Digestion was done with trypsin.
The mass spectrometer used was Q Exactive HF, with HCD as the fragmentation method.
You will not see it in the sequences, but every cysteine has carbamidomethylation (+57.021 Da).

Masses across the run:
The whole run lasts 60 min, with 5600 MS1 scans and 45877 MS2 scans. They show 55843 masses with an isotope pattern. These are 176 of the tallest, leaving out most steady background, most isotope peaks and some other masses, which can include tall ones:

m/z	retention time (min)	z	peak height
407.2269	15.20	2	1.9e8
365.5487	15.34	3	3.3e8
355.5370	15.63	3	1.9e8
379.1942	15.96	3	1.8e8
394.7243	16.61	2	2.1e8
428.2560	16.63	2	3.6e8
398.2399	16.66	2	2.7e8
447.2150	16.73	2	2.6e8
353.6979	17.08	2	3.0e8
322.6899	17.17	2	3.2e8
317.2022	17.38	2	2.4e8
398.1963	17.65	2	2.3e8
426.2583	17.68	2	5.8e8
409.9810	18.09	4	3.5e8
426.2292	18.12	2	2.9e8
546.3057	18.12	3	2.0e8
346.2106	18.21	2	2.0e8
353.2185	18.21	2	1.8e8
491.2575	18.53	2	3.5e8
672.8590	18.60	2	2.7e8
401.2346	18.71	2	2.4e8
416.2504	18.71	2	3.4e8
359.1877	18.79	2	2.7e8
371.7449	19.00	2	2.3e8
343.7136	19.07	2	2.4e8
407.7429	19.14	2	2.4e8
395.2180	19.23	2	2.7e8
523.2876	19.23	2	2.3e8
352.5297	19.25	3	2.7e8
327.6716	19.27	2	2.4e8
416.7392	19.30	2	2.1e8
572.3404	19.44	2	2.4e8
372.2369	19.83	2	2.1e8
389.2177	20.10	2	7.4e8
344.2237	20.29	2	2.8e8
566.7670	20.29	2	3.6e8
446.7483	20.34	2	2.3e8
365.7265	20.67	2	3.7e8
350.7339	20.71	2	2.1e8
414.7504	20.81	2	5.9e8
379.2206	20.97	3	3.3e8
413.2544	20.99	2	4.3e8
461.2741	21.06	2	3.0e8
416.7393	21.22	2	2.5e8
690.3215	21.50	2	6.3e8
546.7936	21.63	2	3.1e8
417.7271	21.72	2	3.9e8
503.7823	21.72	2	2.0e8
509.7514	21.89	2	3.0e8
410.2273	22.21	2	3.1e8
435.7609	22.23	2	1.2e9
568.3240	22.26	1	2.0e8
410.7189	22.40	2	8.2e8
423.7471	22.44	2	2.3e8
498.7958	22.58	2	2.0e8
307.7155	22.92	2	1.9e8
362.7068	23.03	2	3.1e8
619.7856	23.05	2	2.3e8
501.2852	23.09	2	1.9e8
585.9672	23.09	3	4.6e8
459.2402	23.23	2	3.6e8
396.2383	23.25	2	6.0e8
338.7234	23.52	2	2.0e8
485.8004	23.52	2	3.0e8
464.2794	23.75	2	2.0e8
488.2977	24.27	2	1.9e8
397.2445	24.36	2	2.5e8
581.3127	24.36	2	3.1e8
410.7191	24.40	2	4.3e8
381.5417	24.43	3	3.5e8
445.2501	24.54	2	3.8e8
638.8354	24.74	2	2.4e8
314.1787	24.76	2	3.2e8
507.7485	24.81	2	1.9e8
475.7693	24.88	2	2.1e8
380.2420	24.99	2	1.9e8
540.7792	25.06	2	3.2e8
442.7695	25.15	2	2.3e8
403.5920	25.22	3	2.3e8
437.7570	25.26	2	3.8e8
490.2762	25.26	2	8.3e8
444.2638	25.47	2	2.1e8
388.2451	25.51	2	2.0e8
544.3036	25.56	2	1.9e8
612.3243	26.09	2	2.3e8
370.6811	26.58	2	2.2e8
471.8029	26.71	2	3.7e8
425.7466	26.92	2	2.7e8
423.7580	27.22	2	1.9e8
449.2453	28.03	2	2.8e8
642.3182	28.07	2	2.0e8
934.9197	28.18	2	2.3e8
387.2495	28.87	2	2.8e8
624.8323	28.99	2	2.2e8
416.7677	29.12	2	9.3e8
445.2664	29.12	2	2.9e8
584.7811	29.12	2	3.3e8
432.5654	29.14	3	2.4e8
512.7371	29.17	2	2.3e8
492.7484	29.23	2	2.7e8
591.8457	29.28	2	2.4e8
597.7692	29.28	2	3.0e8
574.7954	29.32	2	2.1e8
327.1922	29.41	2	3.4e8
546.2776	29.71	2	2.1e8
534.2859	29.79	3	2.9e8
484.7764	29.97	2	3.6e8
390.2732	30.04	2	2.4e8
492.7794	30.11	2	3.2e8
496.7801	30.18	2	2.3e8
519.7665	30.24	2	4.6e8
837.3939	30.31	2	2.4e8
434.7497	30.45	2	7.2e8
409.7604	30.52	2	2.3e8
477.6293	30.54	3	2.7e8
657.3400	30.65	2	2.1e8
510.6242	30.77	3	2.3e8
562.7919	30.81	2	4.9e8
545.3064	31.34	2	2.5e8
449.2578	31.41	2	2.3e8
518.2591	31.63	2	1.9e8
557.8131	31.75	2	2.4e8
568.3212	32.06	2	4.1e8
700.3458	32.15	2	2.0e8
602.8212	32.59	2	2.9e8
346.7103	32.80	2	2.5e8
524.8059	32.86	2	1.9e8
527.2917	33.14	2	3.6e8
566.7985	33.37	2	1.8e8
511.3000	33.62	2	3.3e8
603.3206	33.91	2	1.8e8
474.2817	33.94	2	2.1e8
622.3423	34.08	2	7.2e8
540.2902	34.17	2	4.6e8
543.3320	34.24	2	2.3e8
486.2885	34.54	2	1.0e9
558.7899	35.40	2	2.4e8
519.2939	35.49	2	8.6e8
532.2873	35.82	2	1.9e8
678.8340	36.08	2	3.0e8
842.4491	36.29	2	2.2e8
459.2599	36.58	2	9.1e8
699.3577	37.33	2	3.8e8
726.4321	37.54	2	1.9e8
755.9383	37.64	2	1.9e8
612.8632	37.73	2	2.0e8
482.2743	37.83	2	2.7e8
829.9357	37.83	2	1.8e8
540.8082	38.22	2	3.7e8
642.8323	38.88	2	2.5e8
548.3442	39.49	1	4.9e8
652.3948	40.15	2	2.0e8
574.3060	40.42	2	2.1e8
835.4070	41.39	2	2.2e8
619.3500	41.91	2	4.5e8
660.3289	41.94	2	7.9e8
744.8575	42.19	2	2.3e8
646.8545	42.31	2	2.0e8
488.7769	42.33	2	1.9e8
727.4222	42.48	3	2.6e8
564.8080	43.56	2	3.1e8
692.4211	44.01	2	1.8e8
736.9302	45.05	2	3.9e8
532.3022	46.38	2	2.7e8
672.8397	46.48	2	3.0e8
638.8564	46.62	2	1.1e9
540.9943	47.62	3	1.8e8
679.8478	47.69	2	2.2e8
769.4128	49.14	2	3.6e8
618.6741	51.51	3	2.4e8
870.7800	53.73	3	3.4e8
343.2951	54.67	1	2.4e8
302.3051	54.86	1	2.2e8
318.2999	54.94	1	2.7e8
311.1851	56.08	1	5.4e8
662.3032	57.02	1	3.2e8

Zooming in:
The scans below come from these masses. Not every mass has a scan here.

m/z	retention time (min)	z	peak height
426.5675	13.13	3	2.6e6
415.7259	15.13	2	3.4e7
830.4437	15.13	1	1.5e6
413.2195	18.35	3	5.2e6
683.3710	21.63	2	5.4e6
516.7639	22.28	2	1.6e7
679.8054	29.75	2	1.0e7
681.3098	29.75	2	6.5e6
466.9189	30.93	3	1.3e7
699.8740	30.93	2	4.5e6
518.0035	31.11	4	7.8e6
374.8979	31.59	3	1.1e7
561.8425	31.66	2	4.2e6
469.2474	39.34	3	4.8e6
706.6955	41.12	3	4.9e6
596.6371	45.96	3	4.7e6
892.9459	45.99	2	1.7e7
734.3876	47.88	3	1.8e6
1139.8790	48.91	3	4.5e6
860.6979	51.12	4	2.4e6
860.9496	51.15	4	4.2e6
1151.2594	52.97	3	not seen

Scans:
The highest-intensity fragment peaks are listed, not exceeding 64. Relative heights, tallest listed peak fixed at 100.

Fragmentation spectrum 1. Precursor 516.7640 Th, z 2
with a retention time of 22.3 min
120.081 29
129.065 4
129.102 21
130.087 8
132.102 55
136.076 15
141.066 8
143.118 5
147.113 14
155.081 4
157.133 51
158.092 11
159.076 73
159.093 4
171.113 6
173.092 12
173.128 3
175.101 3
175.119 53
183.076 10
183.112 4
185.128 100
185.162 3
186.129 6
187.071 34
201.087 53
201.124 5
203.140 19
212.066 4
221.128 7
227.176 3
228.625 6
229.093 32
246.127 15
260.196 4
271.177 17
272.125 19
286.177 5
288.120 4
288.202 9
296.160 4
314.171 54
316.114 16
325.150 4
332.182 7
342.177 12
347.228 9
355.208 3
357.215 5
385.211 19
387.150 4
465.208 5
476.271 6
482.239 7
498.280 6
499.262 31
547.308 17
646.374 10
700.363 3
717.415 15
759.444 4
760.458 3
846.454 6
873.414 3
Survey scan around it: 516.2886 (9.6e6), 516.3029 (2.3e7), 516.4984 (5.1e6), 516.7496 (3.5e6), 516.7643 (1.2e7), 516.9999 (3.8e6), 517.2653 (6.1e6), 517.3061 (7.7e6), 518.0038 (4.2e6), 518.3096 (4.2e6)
Peptide matches:
#1 DAEAVAESLK - very strong
Fragment assignments:
159.076: a2
187.071: b2
129.102: y1-H2O
272.125: int(AEA)
547.308: y5
316.114: b3
717.415: y7
147.113: y1
646.374: y6
347.228: y3
130.087: y1-NH3
846.454: y8
476.271: y4
288.120: a3
260.196: y2
387.150: b4

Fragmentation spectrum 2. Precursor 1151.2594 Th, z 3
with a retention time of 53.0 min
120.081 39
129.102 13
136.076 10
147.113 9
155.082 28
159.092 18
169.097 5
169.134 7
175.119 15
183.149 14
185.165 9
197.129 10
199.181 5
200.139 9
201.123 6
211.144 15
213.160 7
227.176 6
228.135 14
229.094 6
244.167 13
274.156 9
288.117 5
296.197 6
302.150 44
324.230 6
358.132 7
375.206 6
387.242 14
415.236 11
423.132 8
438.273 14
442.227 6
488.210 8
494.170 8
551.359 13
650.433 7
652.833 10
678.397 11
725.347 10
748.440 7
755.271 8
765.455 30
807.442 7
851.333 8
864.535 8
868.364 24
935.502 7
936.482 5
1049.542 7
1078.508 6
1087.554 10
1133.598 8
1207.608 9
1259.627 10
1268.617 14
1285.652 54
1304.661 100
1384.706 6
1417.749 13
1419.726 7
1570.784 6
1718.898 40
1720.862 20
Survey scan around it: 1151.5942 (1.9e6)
Peptide matches:
#1 AAGGEEPLPEGLFWLLVTGEVPTPEQVSWVSR selected as M+1 - strong
Fragment assignments:
1285.652: y11
120.081: F immonium
159.092: W immonium
175.119: y1
1268.617: b13
1087.554: y9
725.347: b8
274.156: y4^2
1570.784: y14
288.117: int(TGE)

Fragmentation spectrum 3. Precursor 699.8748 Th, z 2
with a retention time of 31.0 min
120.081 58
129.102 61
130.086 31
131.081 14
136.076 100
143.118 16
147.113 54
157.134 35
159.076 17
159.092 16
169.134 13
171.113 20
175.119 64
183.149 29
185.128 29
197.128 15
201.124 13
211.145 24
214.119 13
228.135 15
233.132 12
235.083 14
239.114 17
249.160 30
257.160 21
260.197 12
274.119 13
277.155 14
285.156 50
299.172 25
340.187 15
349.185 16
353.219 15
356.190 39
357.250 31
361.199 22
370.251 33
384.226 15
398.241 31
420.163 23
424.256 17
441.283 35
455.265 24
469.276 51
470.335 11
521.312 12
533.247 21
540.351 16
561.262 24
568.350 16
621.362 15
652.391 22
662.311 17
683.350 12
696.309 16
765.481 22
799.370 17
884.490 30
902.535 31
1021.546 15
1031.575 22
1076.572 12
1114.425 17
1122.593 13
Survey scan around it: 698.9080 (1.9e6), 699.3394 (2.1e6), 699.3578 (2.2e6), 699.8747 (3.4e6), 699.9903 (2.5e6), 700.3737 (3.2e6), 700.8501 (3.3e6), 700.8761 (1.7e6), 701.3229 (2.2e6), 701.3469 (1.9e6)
Peptide matches:
#1 LYTHSYLGFGLK - very strong
Fragment assignments:
136.076: Y immonium
129.102: y1-H2O
120.081: F immonium
147.113: y1
130.086: y1-NH3
249.160: a2
884.490: y8
1021.546: y9
277.155: b2
1122.593: y10
521.312: y5
260.197: y2

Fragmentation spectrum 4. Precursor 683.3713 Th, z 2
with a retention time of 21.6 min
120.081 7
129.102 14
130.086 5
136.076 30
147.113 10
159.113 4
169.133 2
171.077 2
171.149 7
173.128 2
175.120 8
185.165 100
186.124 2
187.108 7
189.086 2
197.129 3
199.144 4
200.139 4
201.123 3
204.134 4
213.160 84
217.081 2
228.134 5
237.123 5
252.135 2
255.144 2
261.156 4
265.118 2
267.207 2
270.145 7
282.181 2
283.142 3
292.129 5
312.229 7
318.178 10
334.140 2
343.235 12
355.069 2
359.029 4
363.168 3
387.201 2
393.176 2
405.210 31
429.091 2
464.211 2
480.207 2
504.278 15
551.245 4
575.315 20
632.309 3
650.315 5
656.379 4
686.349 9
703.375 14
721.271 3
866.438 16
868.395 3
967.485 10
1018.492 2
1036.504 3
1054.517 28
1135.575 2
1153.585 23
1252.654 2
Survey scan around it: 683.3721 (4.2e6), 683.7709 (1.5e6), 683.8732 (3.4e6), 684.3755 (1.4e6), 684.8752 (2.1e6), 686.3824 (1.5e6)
Peptide matches:
#1 IVVSTYQAVSGGGK - very strong
Fragment assignments:
185.165: a2
213.160: b2
405.210: y5
136.076: Y immonium
1054.517: y11
1153.585: y12
575.315: y7
866.438: y9
504.278: y6
129.102: y1-H2O
703.375: y8
318.178: y4
147.113: y1
967.485: y10
686.349: y8-NH3
187.108: y2-NH3
171.149: int(VV-CO)
312.229: b3
292.129: int(YQ)
130.086: y1-NH3
237.123: int(TY-CO)
261.156: y3
204.134: y2
199.144: int(VV)
363.168: int(YQA)
1036.504: y11-H2O
464.211: int(TYQA)
189.086: int(ST)
1252.654: y13
186.124: y2-H2O
480.207: int(STYQ)
387.201: y5-H2O
393.176: int(TYQ)
265.118: int(TY)
171.077: int(ST-H2O)
1135.575: y12-H2O

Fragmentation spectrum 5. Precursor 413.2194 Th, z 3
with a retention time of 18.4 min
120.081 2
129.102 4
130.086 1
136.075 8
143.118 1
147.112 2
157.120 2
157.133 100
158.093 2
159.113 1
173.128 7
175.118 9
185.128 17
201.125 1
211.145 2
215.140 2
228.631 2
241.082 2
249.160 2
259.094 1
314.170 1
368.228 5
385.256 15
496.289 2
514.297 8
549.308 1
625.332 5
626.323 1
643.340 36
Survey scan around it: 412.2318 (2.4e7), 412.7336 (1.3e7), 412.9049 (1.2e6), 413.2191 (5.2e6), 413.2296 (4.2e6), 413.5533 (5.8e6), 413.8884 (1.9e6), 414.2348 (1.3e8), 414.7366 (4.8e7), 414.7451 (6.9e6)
Peptide matches: not identified

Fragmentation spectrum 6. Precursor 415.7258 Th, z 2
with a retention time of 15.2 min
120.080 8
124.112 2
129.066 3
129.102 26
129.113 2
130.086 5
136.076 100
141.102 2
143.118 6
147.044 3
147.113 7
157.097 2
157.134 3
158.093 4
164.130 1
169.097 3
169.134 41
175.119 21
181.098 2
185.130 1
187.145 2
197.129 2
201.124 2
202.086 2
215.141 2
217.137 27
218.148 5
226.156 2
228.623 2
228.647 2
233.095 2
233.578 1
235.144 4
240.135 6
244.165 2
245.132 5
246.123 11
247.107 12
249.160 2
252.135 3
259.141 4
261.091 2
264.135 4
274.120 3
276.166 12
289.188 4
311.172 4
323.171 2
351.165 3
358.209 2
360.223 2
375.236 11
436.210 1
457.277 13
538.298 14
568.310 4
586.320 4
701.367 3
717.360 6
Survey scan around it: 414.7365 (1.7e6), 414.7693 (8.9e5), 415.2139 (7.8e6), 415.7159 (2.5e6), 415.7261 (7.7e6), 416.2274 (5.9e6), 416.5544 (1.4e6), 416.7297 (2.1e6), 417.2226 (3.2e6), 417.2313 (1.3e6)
Peptide matches:
#1 LMEPAAAK - very strong
Fragment assignments:
217.137: a2
129.102: y1-H2O
457.277: y5
147.113: y1
717.360: y7
130.086: y1-NH3
245.132: b2
218.148: y2
586.320: y6
289.188: y3
568.310: y6-H2O
360.223: y4
201.124: y2-NH3

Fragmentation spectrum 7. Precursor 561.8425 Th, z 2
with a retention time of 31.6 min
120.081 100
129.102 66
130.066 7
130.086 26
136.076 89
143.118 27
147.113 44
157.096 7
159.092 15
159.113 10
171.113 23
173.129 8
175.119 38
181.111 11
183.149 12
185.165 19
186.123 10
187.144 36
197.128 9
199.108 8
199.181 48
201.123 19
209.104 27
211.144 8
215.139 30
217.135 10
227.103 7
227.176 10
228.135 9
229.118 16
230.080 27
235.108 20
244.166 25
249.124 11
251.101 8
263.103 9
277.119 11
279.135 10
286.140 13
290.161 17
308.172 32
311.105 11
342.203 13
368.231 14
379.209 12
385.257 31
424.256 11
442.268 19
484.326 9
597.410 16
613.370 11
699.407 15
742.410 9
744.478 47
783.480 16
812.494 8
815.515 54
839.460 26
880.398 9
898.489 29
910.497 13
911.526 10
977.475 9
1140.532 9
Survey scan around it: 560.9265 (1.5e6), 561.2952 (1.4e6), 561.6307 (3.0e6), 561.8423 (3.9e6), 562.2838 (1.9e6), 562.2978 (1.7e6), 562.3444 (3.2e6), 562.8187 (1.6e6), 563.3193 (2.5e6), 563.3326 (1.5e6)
Peptide matches:
#1 GLHAFIVPIR - very strong
Fragment assignments:
120.081: F immonium
815.515: y7
744.478: y6
175.119: y1
308.172: b3
385.257: y3
143.118: a2
171.113: b2
290.161: b3-H2O
597.410: y5
368.231: y3-NH3
379.209: b4
484.326: y4

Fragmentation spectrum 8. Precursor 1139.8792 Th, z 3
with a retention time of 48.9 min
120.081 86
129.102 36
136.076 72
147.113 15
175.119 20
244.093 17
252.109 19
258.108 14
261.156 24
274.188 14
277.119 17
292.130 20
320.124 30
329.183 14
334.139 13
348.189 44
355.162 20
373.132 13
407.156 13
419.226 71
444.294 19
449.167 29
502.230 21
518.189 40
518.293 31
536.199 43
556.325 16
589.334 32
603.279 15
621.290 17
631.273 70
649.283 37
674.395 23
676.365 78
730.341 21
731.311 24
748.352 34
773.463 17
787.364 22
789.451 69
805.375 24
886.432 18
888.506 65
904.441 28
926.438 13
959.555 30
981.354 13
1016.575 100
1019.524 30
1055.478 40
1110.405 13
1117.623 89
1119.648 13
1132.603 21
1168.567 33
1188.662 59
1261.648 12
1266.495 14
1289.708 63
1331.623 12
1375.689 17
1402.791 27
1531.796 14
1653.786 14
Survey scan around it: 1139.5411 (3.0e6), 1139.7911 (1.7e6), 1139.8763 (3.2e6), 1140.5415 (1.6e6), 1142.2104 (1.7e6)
Peptide matches:
#1 HNPEFTSIEIYQAYADYNELMDVTEGIVR - strong
Fragment assignments:
120.081: F immonium
136.076: Y immonium
1055.478: b9
1168.567: b10
1019.524: y9
730.341: b12^2
1132.603: y10
175.119: y1
252.109: b2
444.294: y4
1375.689: y12
1653.786: y14
329.183: y6-NH3^2
274.188: y2
407.156: int(YNE)
926.438: b8
1261.648: y11
1331.623: b11

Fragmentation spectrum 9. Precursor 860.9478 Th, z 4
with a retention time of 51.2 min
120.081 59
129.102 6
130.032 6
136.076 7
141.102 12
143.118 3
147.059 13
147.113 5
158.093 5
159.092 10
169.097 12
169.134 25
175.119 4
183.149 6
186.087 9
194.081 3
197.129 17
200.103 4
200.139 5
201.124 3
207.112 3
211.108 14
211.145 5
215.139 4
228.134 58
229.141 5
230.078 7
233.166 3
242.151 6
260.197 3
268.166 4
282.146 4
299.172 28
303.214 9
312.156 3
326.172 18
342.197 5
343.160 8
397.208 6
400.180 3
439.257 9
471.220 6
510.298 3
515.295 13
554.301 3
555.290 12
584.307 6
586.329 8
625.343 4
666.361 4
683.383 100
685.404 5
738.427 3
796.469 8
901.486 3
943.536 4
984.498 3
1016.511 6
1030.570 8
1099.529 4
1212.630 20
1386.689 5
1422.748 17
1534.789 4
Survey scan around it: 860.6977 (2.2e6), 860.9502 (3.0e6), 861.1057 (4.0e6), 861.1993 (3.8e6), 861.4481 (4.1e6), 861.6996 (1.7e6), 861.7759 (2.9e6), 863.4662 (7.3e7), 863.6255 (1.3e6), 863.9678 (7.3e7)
Peptide matches:
#1 VQAPVELFSDWLQVGHVDEFLSFIPAPDRK selected as M+1 - strong
Fragment assignments:
683.383: y6
120.081: F immonium
228.134: b2
299.172: b3
169.134: int(PV-CO)
326.172: int(PVE)
197.129: int(PV)
211.108: b2-NH3
515.295: y4
141.102: int(AP-CO)
169.097: int(AP)
159.092: W immonium
439.257: int(PVEL)
303.214: y2
586.329: y5
1030.570: y9
796.469: y7
183.149: int(IP-CO)
397.208: int(APVE)
129.102: y1-H2O
242.151: int(LQ)
211.145: int(IP)
147.113: y1
342.197: y6^2
200.139: a2
666.361: y6-NH3
943.536: y8
268.166: int(APV)
200.103: int(QA)
1534.789: y13
282.146: b3-NH3
201.124: int(LS)

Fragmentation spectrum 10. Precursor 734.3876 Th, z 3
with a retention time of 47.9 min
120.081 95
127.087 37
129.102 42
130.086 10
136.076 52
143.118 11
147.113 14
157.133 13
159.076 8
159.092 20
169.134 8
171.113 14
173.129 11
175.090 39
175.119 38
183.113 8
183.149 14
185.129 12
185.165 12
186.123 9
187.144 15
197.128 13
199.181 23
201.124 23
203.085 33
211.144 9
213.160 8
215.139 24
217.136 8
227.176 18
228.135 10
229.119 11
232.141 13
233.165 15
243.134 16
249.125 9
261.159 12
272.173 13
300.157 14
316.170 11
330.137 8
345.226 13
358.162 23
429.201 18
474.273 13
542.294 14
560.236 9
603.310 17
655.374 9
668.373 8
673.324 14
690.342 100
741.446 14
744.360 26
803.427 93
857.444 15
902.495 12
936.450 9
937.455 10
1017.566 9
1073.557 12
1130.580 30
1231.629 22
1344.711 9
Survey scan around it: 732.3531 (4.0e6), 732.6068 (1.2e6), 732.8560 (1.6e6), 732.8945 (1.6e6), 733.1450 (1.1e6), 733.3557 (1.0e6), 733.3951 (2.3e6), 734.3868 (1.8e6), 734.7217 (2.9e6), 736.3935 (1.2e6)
Peptide matches:
#1 AMLEDIAILTGGNVISEELGR - very strong
Fragment assignments:
690.342: y6
803.427: y7
175.090: a2
175.119: y1
203.085: b2
1130.580: y11
744.360: b7
215.139: int(LT)
358.162: int(LED)
201.124: int(IS)
199.181: int(IL-CO)
1231.629: y12
227.176: int(IL)
429.201: int(EDIA)
603.310: y5
243.134: int(LE)
857.444: b8
187.144: int(LT-CO)
300.157: int(DIA)
673.324: b6
171.113: int(LG)
474.273: y4
232.141: y2
345.226: y3
157.133: int(IA-CO)
197.128: int(LT-H2O)
902.495: y8
185.129: int(IA)
185.165: int(VI-CO)
1073.557: y10
143.118: int(LG-CO)
229.119: int(DI)
316.170: b3
173.129: int(IS-CO)
560.236: b5
1344.711: y13
183.113: int(IS-H2O)
159.076: int(TG)
213.160: int(VI)

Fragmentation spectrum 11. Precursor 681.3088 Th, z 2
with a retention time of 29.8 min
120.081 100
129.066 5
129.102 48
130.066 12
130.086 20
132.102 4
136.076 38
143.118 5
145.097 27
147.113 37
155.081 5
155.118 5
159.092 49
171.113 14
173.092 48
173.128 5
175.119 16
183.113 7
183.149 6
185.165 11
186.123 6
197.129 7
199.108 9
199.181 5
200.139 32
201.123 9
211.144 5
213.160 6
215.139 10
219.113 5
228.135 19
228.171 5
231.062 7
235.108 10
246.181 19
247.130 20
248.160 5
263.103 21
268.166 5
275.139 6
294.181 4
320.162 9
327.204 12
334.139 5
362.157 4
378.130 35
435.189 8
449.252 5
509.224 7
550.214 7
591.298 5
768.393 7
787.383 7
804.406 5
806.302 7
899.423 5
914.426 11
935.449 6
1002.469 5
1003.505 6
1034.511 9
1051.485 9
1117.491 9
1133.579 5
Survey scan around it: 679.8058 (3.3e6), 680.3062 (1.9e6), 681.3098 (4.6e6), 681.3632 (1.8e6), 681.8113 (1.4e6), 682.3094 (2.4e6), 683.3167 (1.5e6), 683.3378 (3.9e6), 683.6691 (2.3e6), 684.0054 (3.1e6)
Peptide matches:
#1 GDWTMSSFAQTK selected as M+3 - weak
Fragment assignments:
120.081: F immonium
159.092: W immonium
129.102: y1-H2O
147.113: y1
130.086: y1-NH3
768.393: y7
248.160: y2
899.423: y8

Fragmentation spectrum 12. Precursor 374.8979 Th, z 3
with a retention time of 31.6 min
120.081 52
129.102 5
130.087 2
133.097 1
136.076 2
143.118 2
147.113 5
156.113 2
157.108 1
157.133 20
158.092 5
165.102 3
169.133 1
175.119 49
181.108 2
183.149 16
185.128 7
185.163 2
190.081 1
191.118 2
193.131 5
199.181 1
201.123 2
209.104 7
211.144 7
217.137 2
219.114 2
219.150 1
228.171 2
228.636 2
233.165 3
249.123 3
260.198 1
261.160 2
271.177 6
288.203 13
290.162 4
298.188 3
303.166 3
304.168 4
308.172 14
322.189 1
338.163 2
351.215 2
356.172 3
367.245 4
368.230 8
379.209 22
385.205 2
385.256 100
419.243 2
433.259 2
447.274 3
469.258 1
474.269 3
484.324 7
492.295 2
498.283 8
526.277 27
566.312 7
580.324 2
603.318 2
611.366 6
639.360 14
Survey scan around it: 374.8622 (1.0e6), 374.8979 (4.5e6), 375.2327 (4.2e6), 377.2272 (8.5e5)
The same neutral mass as scan 7, in a different charge state and at about the same time. Recurring here: that scan's b3, b4, y1, y3 and y4.
Peptide matches:
#1 GLHAFIVPIR - very strong
Fragment assignments:
385.256: y3
120.081: F immonium
175.119: y1
526.277: b5
379.209: b4
183.149: int(PI-CO)
639.360: b6
308.172: b3
288.203: y2
498.283: a5
368.230: y3-NH3
211.144: int(PI)
484.324: y4
209.104: int(HA)
271.177: y2-NH3
611.366: a6
193.131: y3^2
158.092: y1-NH3
290.162: b3-H2O
367.245: y3-H2O
233.165: int(FI-CO)
356.172: int(HAF)
143.118: a2
191.118: int(AF-CO)
351.215: a4
181.108: int(HA-CO)
219.114: int(AF)
261.160: int(FI)
469.258: int(LHAF)
322.189: int(LHA)
157.108: y1-H2O

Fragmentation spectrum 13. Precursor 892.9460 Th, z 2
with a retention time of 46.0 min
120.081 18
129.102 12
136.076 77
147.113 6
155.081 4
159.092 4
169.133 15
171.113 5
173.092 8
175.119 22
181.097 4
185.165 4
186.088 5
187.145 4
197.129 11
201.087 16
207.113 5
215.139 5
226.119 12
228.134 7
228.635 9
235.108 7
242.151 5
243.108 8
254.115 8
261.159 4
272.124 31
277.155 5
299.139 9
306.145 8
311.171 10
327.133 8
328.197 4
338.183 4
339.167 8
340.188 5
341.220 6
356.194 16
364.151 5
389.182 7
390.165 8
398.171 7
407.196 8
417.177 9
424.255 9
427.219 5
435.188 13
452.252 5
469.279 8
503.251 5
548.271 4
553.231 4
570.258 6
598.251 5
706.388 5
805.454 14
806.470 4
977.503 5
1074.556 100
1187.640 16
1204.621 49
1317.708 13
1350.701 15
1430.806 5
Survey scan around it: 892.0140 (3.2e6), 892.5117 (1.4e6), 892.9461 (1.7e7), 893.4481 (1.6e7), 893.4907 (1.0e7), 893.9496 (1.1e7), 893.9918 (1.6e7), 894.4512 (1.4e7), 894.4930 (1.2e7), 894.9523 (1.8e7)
Peptide matches:
#1 EAAYYLPGDVFAALER - very strong
Fragment assignments:
1074.556: y10
136.076: Y immonium
272.124: b3
175.119: y1
120.081: F immonium
201.087: b2
1187.640: y11
1350.701: y12
805.454: y7
435.188: b4
299.139: int(YY-CO)
417.177: b4-H2O
173.092: a2
254.115: b3-H2O
327.133: int(YY)
306.145: int(AAY)
398.171: int(AYY)
235.108: int(AY)
570.258: a5
598.251: b5
277.155: int(YL)
207.113: int(AY-CO)
706.388: y6
977.503: y9
155.081: int(PG)

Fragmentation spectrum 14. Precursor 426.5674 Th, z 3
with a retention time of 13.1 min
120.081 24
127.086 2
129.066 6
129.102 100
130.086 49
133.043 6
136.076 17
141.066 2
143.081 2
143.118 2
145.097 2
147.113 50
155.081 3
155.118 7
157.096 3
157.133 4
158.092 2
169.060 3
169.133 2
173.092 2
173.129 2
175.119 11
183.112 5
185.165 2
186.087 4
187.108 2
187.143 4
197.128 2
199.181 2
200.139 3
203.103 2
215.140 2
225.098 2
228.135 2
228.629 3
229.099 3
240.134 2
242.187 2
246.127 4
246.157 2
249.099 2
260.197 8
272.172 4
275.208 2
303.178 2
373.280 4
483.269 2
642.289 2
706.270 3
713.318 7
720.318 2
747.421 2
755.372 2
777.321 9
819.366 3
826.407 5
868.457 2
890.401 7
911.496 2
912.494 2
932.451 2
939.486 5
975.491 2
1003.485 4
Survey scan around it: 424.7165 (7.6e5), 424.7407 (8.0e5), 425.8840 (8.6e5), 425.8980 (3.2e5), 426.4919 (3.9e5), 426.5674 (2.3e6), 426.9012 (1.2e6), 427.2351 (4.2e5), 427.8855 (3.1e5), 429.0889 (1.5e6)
Peptide matches:
#1 KAGM[Oxidation]TREDLLK - strong
Fragment assignments:
129.102: y1-H2O
147.113: y1
130.086: y1-NH3
120.081: b3-H2O^2
260.197: y2
183.112: b2-NH3
187.143: y3^2
373.280: y3
200.139: b2
240.134: b3-NH3
242.187: y2-H2O

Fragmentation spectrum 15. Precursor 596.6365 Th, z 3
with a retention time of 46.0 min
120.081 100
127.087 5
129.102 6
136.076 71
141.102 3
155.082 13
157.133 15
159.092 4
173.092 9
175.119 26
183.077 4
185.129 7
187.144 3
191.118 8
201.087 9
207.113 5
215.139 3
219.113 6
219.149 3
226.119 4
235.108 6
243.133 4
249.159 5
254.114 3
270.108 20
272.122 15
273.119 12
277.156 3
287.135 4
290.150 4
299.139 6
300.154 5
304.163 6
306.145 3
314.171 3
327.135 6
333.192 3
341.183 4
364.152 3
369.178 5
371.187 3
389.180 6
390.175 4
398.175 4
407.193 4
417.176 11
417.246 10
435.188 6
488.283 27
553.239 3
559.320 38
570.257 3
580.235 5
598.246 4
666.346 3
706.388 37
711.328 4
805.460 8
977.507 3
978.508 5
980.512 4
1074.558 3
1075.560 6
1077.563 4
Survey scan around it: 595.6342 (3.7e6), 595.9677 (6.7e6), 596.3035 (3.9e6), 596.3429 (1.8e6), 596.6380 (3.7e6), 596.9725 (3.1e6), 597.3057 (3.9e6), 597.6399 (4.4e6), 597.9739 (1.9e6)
Peptide matches:
#1 EAAYYLPGDVFAALER selected as M+3 - very strong
Fragment assignments:
120.081: F immonium
136.076: Y immonium
559.320: y5
706.388: y6
488.283: y4
175.119: y1
270.108: int(PGD)
157.133: int(AL-CO)
272.122: b3
155.082: int(PG)
417.176: b4-H2O
417.246: y3
173.092: a2
201.087: b2
805.460: y7
191.118: int(FA-CO)
185.129: int(AL)
219.113: int(FA)
435.188: b4
299.139: int(YY-CO)
327.135: int(YY)
235.108: int(AY)
304.163: y2
1075.560: y10 isotope
978.508: y9 isotope
580.235: b5-H2O
249.159: int(YL-CO)
207.113: int(AY-CO)
369.178: int(PGDV)
127.087: int(PG-CO)
407.193: a4
711.328: b6
287.135: y2-NH3
243.133: int(LE)
598.246: b5
290.150: int(FAA)
183.077: b2-H2O
977.507: y9
254.114: b3-H2O
306.145: int(AAY)
314.171: int(ALE)
570.257: a5
277.156: int(YL)
1074.558: y10
215.139: int(LE-CO)

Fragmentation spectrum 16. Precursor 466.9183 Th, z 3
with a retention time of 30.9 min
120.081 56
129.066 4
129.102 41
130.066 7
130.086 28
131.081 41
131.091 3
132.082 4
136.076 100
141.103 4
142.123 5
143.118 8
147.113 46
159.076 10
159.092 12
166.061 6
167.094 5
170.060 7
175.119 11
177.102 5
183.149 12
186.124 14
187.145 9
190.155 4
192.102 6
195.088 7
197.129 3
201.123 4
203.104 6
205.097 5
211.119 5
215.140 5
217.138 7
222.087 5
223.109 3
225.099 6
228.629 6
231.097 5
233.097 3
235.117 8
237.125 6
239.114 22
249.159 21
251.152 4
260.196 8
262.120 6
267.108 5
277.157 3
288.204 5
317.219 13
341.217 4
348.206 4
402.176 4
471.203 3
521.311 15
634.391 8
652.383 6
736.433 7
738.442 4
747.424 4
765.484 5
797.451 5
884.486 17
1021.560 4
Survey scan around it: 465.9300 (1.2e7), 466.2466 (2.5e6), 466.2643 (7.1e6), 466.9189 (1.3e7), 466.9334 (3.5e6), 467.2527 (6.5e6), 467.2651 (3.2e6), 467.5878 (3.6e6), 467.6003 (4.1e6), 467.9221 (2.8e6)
The same neutral mass as scan 3, at another charge and at about the same time. Recurring here: that scan's b2, y1, y2, y5, y8 and y9.
Peptide matches:
#1 LYTHSYLGFGLK - very strong
Fragment assignments:
136.076: Y immonium
120.081: F immonium
147.113: y1
129.102: y1-H2O
130.086: y1-NH3
239.114: int(TH)
249.159: a2
884.486: y8
521.311: y5
317.219: y3
260.196: y2
634.391: y6
262.120: int(GFG)
225.099: int(HS)
797.451: y7
177.102: int(GF-CO)
211.119: int(TH-CO)
205.097: int(GF)
402.176: int(YTH)
1021.560: y9
277.157: b2
131.091: y1-NH3 isotope

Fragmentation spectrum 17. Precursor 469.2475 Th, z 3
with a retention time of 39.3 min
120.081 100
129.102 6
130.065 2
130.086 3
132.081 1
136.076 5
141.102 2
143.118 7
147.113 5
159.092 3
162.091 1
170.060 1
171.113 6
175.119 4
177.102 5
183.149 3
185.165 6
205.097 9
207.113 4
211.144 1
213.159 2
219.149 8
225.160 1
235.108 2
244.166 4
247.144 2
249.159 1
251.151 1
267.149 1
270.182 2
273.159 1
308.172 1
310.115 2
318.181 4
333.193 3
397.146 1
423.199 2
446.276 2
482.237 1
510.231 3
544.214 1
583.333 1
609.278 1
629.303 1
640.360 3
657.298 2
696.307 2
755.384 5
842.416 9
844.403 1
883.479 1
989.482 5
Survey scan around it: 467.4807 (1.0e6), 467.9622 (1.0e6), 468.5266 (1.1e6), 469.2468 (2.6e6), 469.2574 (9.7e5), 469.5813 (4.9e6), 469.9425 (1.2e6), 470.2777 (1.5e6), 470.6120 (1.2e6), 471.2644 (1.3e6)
Peptide matches:
#1 FGLVFSN[Deamidated]GHLWK - very strong
Fragment assignments:
120.081: F immonium
842.416: y7
205.097: b2
219.149: int(VF-CO)
143.118: int(GL-CO)
185.165: int(LV-CO)
171.113: int(GL)
129.102: y1-H2O
177.102: a2
755.384: y6
147.113: y1
989.482: y8
318.181: b3
207.113: int(FS-CO)
130.086: y1-NH3
640.360: y5
333.193: y2
159.092: W immonium
270.182: int(GLV)
247.144: int(VF)
213.159: int(LV)
446.276: y3
310.115: int(N[Deamidated]GH)
423.199: int(N[Deamidated]GHL)
235.108: int(FS)
397.146: int(SN[Deamidated]GH)
308.172: int(GHL)
583.333: y4
251.151: int(HL)

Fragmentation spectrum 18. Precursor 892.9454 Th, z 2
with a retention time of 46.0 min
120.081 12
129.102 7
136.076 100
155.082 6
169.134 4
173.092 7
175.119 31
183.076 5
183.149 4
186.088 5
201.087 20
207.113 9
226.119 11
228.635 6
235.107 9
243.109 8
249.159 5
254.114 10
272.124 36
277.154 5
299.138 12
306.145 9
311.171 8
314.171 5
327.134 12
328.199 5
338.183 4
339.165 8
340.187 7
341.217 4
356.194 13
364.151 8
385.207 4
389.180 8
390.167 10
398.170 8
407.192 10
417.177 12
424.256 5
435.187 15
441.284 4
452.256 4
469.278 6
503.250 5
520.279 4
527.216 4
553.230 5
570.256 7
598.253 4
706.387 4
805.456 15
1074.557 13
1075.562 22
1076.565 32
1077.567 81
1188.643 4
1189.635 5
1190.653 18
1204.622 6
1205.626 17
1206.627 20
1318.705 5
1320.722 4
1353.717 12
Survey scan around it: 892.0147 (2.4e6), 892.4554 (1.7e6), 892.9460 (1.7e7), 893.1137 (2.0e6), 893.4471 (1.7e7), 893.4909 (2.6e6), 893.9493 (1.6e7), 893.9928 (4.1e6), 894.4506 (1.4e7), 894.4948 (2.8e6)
Same precursor as scan 13 and at about the same time. The peaks in common include scan 13's b2, b3, b4, b5, y1, y6, y7 and y10.
Peptide matches:
#1 EAAYYLPGDVFAALER - very strong
Fragment assignments:
136.076: Y immonium
272.124: b3
175.119: y1
201.087: b2
805.456: y7
435.187: b4
1074.557: y10
120.081: F immonium
417.177: b4-H2O
407.192: a4
254.114: b3-H2O
306.145: int(AAY)
398.170: int(AYY)
173.092: a2
570.256: a5
314.171: int(ALE)
183.076: b2-H2O
706.387: y6
598.253: b5
385.207: int(AALE)

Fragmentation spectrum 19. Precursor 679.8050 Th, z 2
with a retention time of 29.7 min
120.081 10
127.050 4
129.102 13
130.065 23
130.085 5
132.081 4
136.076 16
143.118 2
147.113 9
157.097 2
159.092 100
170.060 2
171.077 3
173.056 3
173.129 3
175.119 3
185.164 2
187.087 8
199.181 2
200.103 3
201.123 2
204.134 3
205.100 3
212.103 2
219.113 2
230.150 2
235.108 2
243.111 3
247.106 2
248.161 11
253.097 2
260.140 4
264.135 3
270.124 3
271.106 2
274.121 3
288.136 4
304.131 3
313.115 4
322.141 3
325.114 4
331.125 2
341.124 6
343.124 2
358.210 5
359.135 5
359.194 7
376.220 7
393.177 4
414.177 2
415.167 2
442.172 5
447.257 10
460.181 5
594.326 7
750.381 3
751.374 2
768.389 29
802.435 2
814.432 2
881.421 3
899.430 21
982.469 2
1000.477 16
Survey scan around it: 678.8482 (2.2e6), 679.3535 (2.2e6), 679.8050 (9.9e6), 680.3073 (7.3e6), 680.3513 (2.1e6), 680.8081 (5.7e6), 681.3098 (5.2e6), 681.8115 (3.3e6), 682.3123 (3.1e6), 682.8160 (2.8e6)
Peptide matches:
#1 GDWTMSSFAQTK - very strong
Fragment assignments:
159.092: W immonium
768.389: y7
899.430: y8
1000.477: y9
129.102: y1-H2O
248.161: y2
447.257: y4
120.081: F immonium
147.113: y1
359.194: y3-NH3
594.326: y5
376.220: y3
341.124: b3-H2O
359.135: b3
358.210: y3-H2O
130.085: y1-NH3
442.172: b4-H2O
460.181: b4
288.136: int(WT)
260.140: int(WT-CO)
393.177: int(SSFA)
304.131: int(SSF-H2O)
750.381: y7-H2O
173.056: b2
881.421: y8-H2O
322.141: int(SSF)
200.103: int(AQ)
270.124: int(WT-H2O)
230.150: y2-H2O
219.113: int(FA)
235.108: int(SF)
982.469: y9-H2O

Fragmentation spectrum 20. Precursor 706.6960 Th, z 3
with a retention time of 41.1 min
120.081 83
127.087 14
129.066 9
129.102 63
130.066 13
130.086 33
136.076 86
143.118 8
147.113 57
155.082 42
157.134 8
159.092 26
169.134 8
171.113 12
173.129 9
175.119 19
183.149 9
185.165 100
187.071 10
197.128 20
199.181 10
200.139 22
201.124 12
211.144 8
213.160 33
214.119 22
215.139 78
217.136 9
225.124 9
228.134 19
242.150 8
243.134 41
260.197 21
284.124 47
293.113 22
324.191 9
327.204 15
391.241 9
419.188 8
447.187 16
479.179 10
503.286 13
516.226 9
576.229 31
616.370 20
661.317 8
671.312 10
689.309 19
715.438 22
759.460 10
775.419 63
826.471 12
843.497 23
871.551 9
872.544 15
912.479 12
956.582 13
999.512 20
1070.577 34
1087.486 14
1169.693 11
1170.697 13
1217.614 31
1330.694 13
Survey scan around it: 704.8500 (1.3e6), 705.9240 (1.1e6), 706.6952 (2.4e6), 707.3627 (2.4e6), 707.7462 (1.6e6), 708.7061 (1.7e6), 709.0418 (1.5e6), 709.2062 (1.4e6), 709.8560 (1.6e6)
Peptide matches:
#1 VLPGEYEIFASHPTWMLK - very strong
Fragment assignments:
185.165: a2
136.076: Y immonium
120.081: F immonium
129.102: y1-H2O
775.419: y6
147.113: y1
284.124: int(PGE)
213.160: b2
130.086: y1-NH3
1217.614: y10
576.229: int(PGEYE)
159.092: W immonium
260.197: y2
999.512: y8
447.187: int(PGEY)
1330.694: y11
912.479: y7
479.179: int(GEYE)
391.241: y3
516.226: int(PTWM)

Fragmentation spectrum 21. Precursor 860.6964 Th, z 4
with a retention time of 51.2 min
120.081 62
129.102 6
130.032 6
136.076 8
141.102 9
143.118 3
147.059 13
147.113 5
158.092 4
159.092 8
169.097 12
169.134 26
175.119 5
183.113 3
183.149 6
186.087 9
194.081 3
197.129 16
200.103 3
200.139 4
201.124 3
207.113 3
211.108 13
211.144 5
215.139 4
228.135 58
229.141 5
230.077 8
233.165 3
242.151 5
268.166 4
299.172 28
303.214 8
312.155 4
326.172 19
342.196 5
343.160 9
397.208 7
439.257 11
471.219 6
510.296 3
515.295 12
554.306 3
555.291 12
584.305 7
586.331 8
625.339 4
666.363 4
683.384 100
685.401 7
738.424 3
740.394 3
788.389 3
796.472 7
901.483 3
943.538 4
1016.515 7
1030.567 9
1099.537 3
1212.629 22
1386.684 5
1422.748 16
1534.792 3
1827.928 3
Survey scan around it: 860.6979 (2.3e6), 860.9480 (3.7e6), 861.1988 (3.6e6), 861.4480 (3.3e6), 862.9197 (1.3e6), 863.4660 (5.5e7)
Peptide matches:
#1 VQAPVELFSDWLQVGHVDEFLSFIPAPDRK - strong
Fragment assignments:
683.384: y6
120.081: F immonium
228.135: b2
299.172: b3
169.134: int(PV-CO)
326.172: int(PVE)
197.129: int(PV)
211.108: b2-NH3
515.295: y4
169.097: int(AP)
439.257: int(PVEL)
141.102: int(AP-CO)
1030.567: y9
159.092: W immonium
303.214: y2
586.331: y5
796.472: y7
397.208: int(APVE)
183.149: int(IP-CO)
129.102: y1-H2O
342.196: y6^2
147.113: y1
211.144: int(IP)
242.151: int(LQ)
666.363: y6-NH3
943.538: y8
268.166: int(APV)
200.139: a2
1534.792: y13
201.124: int(LS)
200.103: int(QA)
183.113: int(LS-H2O)
1827.928: y16

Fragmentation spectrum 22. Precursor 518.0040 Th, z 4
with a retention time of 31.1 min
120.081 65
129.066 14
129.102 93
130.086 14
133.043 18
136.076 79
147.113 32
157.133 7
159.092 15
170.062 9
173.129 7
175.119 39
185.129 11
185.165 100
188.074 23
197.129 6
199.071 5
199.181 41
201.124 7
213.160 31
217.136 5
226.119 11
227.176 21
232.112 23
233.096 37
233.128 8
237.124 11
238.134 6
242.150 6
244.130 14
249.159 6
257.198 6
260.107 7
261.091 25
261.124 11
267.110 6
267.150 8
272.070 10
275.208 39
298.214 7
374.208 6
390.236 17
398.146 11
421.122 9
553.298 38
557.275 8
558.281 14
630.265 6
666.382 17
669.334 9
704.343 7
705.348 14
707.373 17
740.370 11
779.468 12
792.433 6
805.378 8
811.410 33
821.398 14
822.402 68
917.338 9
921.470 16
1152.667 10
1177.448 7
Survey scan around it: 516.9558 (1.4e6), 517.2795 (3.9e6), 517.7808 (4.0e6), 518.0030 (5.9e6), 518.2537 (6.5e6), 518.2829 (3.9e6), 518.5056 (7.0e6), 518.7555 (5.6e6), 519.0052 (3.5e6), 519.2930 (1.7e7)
Peptide matches:
#1 MECVMEHPYILIYDKK - very strong
Fragment assignments:
129.102: y1-H2O
136.076: Y immonium
275.208: y2
553.298: y4
233.096: a2
147.113: y1
261.091: b2
133.043: C(cam) immonium
666.382: y5
390.236: y3
130.086: y1-NH3
779.468: y6
398.146: int(MEH)
1152.667: y9
421.122: b3
917.338: b7
1177.448: b9
374.208: int(PYI)
257.198: y2-H2O

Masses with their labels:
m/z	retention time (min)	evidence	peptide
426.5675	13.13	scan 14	KAGM[Oxidation]TREDLLK
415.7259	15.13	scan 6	LMEPAAAK
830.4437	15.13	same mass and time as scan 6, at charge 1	LMEPAAAK
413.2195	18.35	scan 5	unknown
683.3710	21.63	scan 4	IVVSTYQAVSGGGK
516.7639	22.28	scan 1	DAEAVAESLK
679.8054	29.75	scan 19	GDWTMSSFAQTK
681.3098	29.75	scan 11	GDWTMSSFAQTK selected as M+3 (uncertain)
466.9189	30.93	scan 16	LYTHSYLGFGLK
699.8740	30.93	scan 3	LYTHSYLGFGLK
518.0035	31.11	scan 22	MECVMEHPYILIYDKK
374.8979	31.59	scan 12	GLHAFIVPIR
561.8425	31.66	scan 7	GLHAFIVPIR
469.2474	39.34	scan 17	FGLVFSN[Deamidated]GHLWK
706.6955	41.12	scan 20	VLPGEYEIFASHPTWMLK
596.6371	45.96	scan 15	EAAYYLPGDVFAALER selected as M+3
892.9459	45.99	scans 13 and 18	EAAYYLPGDVFAALER
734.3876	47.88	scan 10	AMLEDIAILTGGNVISEELGR
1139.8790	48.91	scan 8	HNPEFTSIEIYQAYADYNELMDVTEGIVR
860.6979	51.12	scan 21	VQAPVELFSDWLQVGHVDEFLSFIPAPDRK
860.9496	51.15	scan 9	VQAPVELFSDWLQVGHVDEFLSFIPAPDRK selected as M+1
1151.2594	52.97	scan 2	AAGGEEPLPEGLFWLLVTGEVPTPEQVSWVSR selected as M+1